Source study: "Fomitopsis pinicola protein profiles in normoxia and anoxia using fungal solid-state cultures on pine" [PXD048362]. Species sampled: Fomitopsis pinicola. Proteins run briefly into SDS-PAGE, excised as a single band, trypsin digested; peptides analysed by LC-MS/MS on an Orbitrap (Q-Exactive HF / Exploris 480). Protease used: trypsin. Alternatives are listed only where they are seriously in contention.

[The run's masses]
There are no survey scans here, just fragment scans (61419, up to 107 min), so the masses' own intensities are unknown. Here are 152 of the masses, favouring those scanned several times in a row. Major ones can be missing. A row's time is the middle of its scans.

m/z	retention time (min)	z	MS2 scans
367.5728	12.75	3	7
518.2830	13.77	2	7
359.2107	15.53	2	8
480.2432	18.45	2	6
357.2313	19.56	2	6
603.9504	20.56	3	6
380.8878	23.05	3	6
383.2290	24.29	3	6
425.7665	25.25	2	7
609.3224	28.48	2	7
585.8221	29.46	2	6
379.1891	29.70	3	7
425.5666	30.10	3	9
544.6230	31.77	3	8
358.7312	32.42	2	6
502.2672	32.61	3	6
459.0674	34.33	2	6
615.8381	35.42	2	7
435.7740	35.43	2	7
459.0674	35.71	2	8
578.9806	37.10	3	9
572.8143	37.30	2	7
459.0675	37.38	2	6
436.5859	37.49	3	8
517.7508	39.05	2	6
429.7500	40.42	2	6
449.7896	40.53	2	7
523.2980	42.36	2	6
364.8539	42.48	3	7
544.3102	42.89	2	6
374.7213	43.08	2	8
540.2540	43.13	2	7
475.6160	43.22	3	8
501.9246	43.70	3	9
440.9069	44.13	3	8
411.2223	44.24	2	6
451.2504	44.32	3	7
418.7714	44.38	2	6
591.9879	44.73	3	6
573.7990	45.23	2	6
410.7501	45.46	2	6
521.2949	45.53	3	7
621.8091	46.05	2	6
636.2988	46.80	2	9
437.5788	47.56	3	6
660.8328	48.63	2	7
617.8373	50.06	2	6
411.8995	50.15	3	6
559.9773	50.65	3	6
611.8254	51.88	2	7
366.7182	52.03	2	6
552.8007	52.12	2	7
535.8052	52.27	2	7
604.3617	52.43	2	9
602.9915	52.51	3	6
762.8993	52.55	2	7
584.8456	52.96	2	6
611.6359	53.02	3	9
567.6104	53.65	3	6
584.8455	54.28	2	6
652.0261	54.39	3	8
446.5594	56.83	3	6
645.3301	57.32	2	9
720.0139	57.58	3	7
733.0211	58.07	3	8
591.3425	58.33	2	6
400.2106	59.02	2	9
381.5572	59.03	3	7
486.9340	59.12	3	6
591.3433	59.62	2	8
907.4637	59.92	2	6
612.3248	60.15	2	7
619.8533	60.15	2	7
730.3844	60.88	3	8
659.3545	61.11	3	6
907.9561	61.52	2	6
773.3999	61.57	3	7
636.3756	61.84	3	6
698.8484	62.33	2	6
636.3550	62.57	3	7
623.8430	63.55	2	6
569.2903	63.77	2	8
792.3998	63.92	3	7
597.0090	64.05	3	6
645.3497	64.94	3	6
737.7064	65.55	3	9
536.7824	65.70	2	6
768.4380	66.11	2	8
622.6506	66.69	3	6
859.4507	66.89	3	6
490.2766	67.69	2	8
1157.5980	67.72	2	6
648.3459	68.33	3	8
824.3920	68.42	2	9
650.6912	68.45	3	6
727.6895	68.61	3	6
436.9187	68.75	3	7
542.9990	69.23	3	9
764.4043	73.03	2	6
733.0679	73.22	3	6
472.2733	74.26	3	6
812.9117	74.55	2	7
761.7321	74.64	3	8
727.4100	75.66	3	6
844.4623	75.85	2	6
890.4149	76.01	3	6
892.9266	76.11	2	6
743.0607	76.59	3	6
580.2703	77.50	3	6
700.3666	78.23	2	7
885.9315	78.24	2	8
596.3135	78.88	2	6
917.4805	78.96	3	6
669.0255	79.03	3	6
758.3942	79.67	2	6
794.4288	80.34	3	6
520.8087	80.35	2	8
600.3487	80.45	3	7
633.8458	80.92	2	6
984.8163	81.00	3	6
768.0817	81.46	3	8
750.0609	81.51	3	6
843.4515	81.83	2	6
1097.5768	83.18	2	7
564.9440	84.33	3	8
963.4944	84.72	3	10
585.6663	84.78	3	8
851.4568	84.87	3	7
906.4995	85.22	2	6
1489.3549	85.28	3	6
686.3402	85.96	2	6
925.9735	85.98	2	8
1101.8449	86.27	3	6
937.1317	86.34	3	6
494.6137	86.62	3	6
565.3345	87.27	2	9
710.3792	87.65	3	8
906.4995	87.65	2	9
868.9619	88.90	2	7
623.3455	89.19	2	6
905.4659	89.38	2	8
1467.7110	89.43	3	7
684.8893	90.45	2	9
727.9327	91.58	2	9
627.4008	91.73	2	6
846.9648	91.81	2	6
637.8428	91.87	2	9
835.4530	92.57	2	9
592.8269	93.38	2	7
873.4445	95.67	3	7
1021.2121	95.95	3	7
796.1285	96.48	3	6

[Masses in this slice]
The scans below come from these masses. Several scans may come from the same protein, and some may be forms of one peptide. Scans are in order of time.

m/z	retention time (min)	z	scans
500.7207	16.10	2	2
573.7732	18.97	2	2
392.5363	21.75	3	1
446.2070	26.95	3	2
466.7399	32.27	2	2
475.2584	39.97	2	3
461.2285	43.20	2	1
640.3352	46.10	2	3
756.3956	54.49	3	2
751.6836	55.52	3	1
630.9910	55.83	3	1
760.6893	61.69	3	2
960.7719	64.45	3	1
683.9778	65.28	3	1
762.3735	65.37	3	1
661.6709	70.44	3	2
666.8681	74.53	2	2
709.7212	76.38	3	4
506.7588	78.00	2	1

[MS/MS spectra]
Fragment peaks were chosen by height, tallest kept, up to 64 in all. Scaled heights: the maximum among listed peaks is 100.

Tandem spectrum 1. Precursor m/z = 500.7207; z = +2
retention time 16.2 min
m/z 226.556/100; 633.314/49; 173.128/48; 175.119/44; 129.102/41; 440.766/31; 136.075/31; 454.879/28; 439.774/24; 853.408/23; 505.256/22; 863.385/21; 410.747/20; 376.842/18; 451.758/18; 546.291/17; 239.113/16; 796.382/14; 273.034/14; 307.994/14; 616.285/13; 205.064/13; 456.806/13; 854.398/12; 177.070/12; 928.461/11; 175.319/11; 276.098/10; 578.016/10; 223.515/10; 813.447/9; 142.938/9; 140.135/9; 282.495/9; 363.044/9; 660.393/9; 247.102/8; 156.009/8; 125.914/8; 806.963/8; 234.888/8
Putative peptide: M(+15.99)GYQC(+57.02)AVR
Certainty: almost certain, 99%
Other possibilities: nothing close
Marked peaks: 136.075 (Y immonium); 175.119 (y1+); 177.070 (a2+); 205.064 (b2+); 505.256 (y4+); 616.285 (y5-NH3+); 633.314 (y5+); 796.382 (y6+); 853.408 (y7+)

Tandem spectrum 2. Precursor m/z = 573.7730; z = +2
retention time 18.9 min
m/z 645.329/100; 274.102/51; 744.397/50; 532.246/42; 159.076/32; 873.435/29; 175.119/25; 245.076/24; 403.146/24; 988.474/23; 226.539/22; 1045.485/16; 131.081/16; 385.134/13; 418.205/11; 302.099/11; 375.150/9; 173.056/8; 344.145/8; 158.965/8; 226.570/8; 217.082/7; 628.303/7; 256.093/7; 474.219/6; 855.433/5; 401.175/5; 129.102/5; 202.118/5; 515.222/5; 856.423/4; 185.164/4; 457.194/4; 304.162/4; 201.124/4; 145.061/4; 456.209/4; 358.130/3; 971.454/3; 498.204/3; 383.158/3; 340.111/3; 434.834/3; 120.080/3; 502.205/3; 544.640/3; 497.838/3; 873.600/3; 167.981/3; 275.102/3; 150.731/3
Putative peptide: TGDEVLNNER
Certainty: almost certain, 99%
Other possibilities: nothing close
Marked peaks: 131.081 (a2+); 145.061 (int. GD-CO); 159.076 (b2+); 173.056 (int. GD); 175.119 (y1+); 217.082 (int. DE-CO); 245.076 (int. DE); 256.093 (b3-H2O+); 274.102 (b3+); 302.099 (int. GDE); 304.162 (y2+); 344.145 (int. DEV); 375.150 (a4+); 385.134 (b4-H2O+); 401.175 (y3-NH3+); 403.146 (b4+); 418.205 (y3+); 515.222 (y4-NH3+); 532.246 (y4+); 628.303 (y5-NH3+); 645.329 (y5+); 744.397 (y6+); 855.433 (y7-H2O+); 856.423 (y7-NH3+); 873.435 (y7+); 988.474 (y8+); 1045.485 (y9+)

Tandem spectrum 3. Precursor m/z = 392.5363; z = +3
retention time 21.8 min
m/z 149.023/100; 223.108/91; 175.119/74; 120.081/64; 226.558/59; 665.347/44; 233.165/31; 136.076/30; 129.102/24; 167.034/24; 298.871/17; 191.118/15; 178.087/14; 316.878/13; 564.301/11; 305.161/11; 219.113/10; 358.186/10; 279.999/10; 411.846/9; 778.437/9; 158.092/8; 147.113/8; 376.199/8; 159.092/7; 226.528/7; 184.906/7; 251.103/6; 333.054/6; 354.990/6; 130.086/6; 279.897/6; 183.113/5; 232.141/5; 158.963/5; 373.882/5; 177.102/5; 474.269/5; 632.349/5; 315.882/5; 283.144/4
Putative peptide: SYFITSSKDK
Certainty: highly likely, 85%
Other possibilities: nothing close
Marked peaks: 120.081 (F immonium); 129.102 (y1-H2O+); 130.086 (y1-NH3+); 136.076 (Y immonium); 147.113 (y1+); 223.108 (a2+); 251.103 (b2+); 564.301 (y5+); 665.347 (y6+); 778.437 (y7+)

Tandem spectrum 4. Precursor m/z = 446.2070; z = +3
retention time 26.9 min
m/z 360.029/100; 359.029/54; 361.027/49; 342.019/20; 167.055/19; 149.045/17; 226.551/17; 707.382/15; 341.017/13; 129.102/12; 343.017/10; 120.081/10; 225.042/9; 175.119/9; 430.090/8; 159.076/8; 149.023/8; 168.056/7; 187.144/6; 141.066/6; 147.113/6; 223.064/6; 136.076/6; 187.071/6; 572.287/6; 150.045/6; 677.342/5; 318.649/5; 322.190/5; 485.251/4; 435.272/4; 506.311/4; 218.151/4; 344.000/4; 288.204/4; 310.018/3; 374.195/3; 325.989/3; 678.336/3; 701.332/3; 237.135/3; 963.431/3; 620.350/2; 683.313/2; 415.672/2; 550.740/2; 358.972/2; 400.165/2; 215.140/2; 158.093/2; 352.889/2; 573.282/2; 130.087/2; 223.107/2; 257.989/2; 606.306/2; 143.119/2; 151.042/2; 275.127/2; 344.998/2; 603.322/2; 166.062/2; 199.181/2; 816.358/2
Putative peptide: VHHFDESYFR
Certainty: highly likely, 90%
Other possibilities: nothing close
Marked peaks: 120.081 (F immonium); 136.076 (Y immonium); 158.093 (y1-NH3+); 175.119 (y1+); 237.135 (b2+); 318.649 (b5++); 322.190 (y2+); 374.195 (b3+); 400.165 (y6-NH3++); 485.251 (y3+); 550.740 (y8++); 572.287 (y4+); 683.313 (y5-H2O+); 701.332 (y5+); 816.358 (y6+); 963.431 (y7+)

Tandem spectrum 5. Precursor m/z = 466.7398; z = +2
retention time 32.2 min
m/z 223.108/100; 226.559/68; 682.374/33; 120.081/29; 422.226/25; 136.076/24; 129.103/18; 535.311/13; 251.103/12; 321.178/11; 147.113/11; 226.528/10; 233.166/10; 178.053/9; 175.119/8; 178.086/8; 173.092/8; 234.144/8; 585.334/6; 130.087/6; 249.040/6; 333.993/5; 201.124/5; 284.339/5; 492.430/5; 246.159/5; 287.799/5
Compared with scan 3, this peptide measures about 243.12 Da lighter. The peaks in common include that scan's b2+ and y1+. Moved by the same mass: that scan's y5+ to 321.178 (y3+ here), y6+ to 422.226 (y4+ here), y7+ to 535.311 (y5+ here).
Putative peptide: SYFITSSK
Certainty: almost certain, 99%
Other possibilities: nothing close
Marked peaks: 120.081 (F immonium); 129.103 (y1-H2O+); 130.087 (y1-NH3+); 136.076 (Y immonium); 147.113 (y1+); 223.108 (a2+); 234.144 (y2+); 251.103 (b2+); 321.178 (y3+); 422.226 (y4+); 535.311 (y5+); 682.374 (y6+)

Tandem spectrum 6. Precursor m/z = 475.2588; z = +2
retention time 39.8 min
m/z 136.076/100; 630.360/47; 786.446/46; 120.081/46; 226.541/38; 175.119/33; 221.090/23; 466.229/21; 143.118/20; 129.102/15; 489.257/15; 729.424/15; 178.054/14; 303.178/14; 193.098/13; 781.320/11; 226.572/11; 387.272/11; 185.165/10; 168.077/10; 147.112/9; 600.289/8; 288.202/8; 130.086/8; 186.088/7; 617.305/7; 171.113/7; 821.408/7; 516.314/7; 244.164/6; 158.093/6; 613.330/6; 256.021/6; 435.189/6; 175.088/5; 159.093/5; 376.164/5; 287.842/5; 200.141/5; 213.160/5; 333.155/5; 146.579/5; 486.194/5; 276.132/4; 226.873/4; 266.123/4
Putative peptide: YGVNEVLR
Certainty: almost certain, 99%
Other possibilities: nothing close
Marked peaks: 136.076 (Y immonium); 158.093 (y1-NH3+); 175.119 (y1+); 185.165 (int. VL-CO); 193.098 (a2+); 213.160 (int. VL); 221.090 (b2+); 288.202 (y2+); 387.272 (y3+); 516.314 (y4+); 613.330 (y5-NH3+); 630.360 (y5+); 729.424 (y6+); 786.446 (y7+)

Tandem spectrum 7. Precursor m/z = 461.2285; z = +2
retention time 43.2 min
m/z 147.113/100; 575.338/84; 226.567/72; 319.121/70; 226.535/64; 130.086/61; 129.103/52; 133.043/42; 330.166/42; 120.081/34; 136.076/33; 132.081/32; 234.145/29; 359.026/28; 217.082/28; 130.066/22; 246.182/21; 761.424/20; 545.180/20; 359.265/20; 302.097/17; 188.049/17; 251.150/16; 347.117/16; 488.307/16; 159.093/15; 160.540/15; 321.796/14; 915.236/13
Putative peptide: C(+57.02)WSELVK
Certainty: almost certain, 99%
Other possibilities: nothing close
Marked peaks: 129.103 (y1-H2O+); 130.086 (y1-NH3+); 133.043 (a1+); 147.113 (y1+); 159.093 (W immonium); 217.082 (int. SE); 246.182 (y2+); 319.121 (a2+); 330.166 (int. SEL); 347.117 (b2+); 359.265 (y3+); 488.307 (y4+); 545.180 (b4-H2O+); 575.338 (y5+); 761.424 (y6+)

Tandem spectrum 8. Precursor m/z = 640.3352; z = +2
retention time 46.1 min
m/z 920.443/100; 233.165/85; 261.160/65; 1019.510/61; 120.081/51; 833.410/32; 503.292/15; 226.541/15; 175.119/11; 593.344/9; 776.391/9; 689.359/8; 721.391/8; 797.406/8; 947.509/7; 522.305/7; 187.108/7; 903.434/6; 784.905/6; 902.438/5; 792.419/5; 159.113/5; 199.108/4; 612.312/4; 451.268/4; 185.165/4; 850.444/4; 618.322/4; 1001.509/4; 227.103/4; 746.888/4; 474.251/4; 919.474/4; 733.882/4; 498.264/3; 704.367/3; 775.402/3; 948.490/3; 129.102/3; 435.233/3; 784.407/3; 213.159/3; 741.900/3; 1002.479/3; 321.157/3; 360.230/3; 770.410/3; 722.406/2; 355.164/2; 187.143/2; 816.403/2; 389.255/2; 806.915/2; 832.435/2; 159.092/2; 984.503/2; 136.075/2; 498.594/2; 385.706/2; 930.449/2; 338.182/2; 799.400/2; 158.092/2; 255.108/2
Putative peptide: FLVSGSADNTLR
Certainty: almost certain, 99%
Other possibilities: nothing close
Marked peaks: 120.081 (F immonium); 158.092 (y1-NH3+); 159.113 (int. VS-CO); 175.119 (y1+); 185.165 (int. LV-CO); 187.108 (int. VS); 213.159 (int. LV); 233.165 (a2+); 261.160 (b2+); 360.230 (b3+); 389.255 (y3+); 503.292 (y4+); 618.322 (y5+); 689.359 (y6+); 776.391 (y7+); 833.410 (y8+); 902.438 (y9-H2O+); 903.434 (y9-H2O+ M+1); 920.443 (y9+); 1001.509 (y10-H2O+); 1002.479 (y10-NH3+); 1019.510 (y10+)

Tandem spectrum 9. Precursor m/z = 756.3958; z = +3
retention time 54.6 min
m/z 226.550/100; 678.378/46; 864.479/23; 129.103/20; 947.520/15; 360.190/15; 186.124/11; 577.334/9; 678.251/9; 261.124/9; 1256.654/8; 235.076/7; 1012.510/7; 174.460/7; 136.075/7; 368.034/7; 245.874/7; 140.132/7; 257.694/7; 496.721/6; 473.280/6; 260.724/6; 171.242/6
Putative peptide: GKPYVLLGGGQDAM(+15.99)SVTTTSLR
Certainty: about even, 60%
Other possibilities: nothing close
Marked peaks: 136.075 (Y immonium); 186.124 (b2+); 360.190 (int. PYV); 577.334 (y5+); 678.378 (y6+); 864.479 (y8+); 947.520 (y9-CH4SO+); 1256.654 (b13+)

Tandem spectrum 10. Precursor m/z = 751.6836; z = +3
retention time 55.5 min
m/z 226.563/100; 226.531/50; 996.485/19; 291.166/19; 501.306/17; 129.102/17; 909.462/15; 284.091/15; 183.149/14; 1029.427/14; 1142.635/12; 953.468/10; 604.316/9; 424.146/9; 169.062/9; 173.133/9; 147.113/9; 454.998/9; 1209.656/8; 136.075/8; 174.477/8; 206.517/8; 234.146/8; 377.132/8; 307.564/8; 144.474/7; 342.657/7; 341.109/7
Putative peptide: EGDGTDQSKEPLSM(+15.99)FNPIGSK
Certainty: highly likely, 90%
Other possibilities: nothing close
Marked peaks: 129.102 (y1-H2O+); 147.113 (y1+); 169.062 (b2-H2O+); 234.146 (y2+); 284.091 (b3-H2O+); 291.166 (y3+); 341.109 (b4-H2O+); 501.306 (y5+); 996.485 (y9+)

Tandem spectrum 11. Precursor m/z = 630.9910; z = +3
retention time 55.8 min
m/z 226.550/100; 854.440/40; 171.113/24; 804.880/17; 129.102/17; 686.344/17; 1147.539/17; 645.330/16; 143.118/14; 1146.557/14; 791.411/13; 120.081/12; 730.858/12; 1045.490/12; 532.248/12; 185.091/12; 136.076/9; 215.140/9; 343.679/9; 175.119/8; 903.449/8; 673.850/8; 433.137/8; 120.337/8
Compared with scan 2, the neutral mass is about 744.42 Da heavier. Shared peaks include that scan's y1+, y4+, y5+ and y9+.
Putative peptide: VALFDAKTGDEVLNNER
Certainty: highly likely, 90%
Other possibilities: nothing close
Marked peaks: 120.081 (F immonium); 143.118 (a2+); 171.113 (b2+); 175.119 (y1+); 532.248 (y4+); 645.330 (y5+); 730.858 (y13++); 1045.490 (y9+)

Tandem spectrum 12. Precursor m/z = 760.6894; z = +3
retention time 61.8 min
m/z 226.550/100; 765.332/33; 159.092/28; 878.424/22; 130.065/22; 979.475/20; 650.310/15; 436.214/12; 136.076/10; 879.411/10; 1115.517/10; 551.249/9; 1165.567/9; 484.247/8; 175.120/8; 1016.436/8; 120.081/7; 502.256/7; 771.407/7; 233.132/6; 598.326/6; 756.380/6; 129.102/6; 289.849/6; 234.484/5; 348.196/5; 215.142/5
Putative peptide: LGTYDGHNGTVWTIDVDSSSR
Certainty: highly likely, 90%
Other possibilities: nothing close
Marked peaks: 136.076 (Y immonium); 159.092 (W immonium); 175.120 (y1+); 215.142 (int. TI); 436.214 (y4+); 551.249 (y5+); 650.310 (y6+); 765.332 (y7+); 878.424 (y8+); 979.475 (y9+); 1016.436 (b10+); 1115.517 (b11+); 1165.567 (y10+)

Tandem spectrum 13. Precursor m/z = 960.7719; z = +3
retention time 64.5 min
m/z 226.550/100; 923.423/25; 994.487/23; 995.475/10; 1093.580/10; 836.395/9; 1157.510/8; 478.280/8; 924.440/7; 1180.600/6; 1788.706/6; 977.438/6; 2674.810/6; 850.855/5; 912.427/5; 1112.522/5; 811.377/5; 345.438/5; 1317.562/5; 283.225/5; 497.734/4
Putative peptide: GHFGPVNTIAVSPNGDC(+57.02)YASGGEDGFVR
Certainty: highly likely, 90%
Other possibilities: nothing close
Marked peaks: 478.280 (y4+); 497.734 (y10++); 836.395 (y8+); 850.855 (y16++); 923.423 (y9+); 977.438 (y10-NH3+); 1093.580 (b11+); 1157.510 (y11+); 1180.600 (b12+); 1317.562 (y12+)

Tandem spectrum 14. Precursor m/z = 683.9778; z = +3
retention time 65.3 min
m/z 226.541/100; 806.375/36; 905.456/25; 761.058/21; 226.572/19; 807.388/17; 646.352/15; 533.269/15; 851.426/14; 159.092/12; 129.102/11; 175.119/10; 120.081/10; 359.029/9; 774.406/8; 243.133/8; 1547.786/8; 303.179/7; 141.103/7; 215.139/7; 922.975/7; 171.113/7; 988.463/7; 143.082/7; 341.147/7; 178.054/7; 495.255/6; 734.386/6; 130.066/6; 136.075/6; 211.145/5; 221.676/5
Putative peptide: VAWSEDDDQVVC(+57.02)ITEQR
Certainty: highly likely, 90%
Other possibilities: nothing close
Marked peaks: 159.092 (W immonium); 171.113 (b2+); 175.119 (y1+); 303.179 (y2+); 533.269 (y4+); 646.352 (y5+); 806.375 (y6+); 905.456 (y7+)

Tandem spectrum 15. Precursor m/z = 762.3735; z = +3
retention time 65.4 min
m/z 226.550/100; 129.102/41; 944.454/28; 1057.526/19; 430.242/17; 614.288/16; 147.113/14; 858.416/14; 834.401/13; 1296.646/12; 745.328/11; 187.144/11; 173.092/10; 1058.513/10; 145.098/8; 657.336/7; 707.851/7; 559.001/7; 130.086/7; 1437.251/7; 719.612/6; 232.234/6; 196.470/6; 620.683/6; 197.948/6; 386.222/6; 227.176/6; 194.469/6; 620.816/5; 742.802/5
Putative peptide: ATLC(+57.02)SFAHTPDLILMGHESGK
Certainty: highly likely, 90%
Other possibilities: nothing close
Marked peaks: 129.102 (y1-H2O+); 130.086 (y1-NH3+); 145.098 (a2+); 147.113 (y1+); 173.092 (b2+); 614.288 (y6+); 745.328 (y7+); 858.416 (y8+); 1296.646 (y12+)

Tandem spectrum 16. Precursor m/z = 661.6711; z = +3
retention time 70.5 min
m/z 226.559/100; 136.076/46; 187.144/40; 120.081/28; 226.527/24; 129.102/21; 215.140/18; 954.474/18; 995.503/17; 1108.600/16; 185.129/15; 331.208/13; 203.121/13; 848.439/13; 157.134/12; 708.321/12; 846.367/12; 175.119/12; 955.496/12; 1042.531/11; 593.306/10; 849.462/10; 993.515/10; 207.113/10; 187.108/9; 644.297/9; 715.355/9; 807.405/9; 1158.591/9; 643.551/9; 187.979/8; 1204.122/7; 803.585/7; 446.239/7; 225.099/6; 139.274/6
Putative peptide: AAKPGYVDVQFVDFDGVR
Certainty: highly likely, 90%
Other possibilities: nothing close
Marked peaks: 120.081 (F immonium); 136.076 (Y immonium); 175.119 (y1+); 331.208 (y3+); 446.239 (y4+); 593.306 (y5+); 708.321 (y6+); 807.405 (y7+); 954.474 (y8+); 1158.591 (b11-H2O+)

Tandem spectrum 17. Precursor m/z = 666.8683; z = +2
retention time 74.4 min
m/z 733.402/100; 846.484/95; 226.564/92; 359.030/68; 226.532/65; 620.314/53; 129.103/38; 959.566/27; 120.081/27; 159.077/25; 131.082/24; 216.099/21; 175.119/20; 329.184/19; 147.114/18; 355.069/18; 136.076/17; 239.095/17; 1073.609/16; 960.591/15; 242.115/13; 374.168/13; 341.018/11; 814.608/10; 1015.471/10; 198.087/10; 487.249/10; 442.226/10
Putative peptide: SATNILLSMNIR
Certainty: almost certain, 99%
Other possibilities: nothing close
Marked peaks: 131.082 (a2+); 159.077 (b2+); 175.119 (y1+); 198.087 (int. TN-H2O); 216.099 (int. TN); 242.115 (b3-H2O+); 329.184 (int. TNI); 374.168 (b4+); 487.249 (b5+); 620.314 (y5+); 733.402 (y6+); 846.484 (y7+); 959.566 (y8+); 1073.609 (y9+)

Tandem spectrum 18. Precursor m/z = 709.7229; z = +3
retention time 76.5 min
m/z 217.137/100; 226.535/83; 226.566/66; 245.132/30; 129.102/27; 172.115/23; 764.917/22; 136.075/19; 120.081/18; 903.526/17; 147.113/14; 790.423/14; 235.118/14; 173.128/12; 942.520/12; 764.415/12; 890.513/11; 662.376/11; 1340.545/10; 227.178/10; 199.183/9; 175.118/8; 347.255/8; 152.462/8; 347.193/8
Putative peptide: MILLEPHNYIIQTTLAEK
Certainty: highly likely, 90%
Other possibilities: nothing close
Marked peaks: 129.102 (y1-H2O+); 136.075 (Y immonium); 147.113 (y1+); 217.137 (a2+); 245.132 (b2+); 347.193 (y3+); 662.376 (y6+); 764.415 (y13++); 790.423 (y7+); 903.526 (y8+)

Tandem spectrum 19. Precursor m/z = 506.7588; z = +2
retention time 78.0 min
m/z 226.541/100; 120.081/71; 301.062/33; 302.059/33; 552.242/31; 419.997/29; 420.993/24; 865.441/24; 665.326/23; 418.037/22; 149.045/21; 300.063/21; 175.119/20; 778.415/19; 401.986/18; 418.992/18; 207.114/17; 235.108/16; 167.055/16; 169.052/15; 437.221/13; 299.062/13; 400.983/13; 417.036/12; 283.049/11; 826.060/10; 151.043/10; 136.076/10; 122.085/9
Putative peptide: FSLIDFDR
Certainty: almost certain, 99%
Other possibilities: nothing close
Marked peaks: 120.081 (F immonium); 175.119 (y1+); 207.114 (a2+); 235.108 (b2+); 552.242 (y4+); 665.326 (y5+); 778.415 (y6+); 865.441 (y7+)

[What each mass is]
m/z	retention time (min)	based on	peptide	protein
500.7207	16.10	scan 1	M(+15.99)GYQC(+57.02)AVR	TIF34
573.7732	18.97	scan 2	TGDEVLNNER	TIF34
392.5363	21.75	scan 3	SYFITSSKDK	TIF34
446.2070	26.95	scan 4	VHHFDESYFR	TIF34
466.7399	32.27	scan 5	SYFITSSK	TIF34
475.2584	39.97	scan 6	YGVNEVLR	Arp2/3 complex 34 kDa subunit (S8DLP8)
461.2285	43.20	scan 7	C(+57.02)WSELVK	Arp2/3 complex 34 kDa subunit (S8DLP8)
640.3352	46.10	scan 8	FLVSGSADNTLR	TIF34
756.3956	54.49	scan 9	GKPYVLLGGGQDAM(+15.99)SVTTTSLR (uncertain)	TIF34, if the peptide is right
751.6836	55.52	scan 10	EGDGTDQSKEPLSM(+15.99)FNPIGSK	TIF34
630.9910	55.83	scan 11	VALFDAKTGDEVLNNER	TIF34
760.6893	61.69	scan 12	LGTYDGHNGTVWTIDVDSSSR	TIF34
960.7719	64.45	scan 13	GHFGPVNTIAVSPNGDC(+57.02)YASGGEDGFVR	TIF34
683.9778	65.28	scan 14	VAWSEDDDQVVC(+57.02)ITEQR	TIF34
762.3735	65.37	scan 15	ATLC(+57.02)SFAHTPDLILMGHESGK	TIF34
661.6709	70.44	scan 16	AAKPGYVDVQFVDFDGVR	Arp2/3 complex 34 kDa subunit (S8DLP8)
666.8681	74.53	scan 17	SATNILLSMNIR	Arp2/3 complex 34 kDa subunit (S8DLP8)
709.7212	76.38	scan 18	MILLEPHNYIIQTTLAEK	Arp2/3 complex 34 kDa subunit (S8DLP8)
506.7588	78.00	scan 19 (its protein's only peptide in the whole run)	FSLIDFDR	MYND-type domain-containing protein (S8EX53) (rests on one peptide)

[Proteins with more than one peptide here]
- Scans 1, 2, 3, 4, 5, 8, 10, 11, 12, 13, 14 and 15: 12 peptides of Eukaryotic translation initiation factor 3 subunit I (TIF34, S8EPW0, Fomitopsis schrenkii). These scans cover residues 53-85, 107-131, 138-196, 212-221 and 294-331 of its 342 residues. Scan 9 may belong here too.
- Scans 6, 7, 16, 17 and 18: 5 peptides of Arp2/3 complex 34 kDa subunit (FOMPIDRAFT_162548, S8DLP8, Fomitopsis schrenkii). These scans cover residues 1-36 and 46-72 of its 306 residues.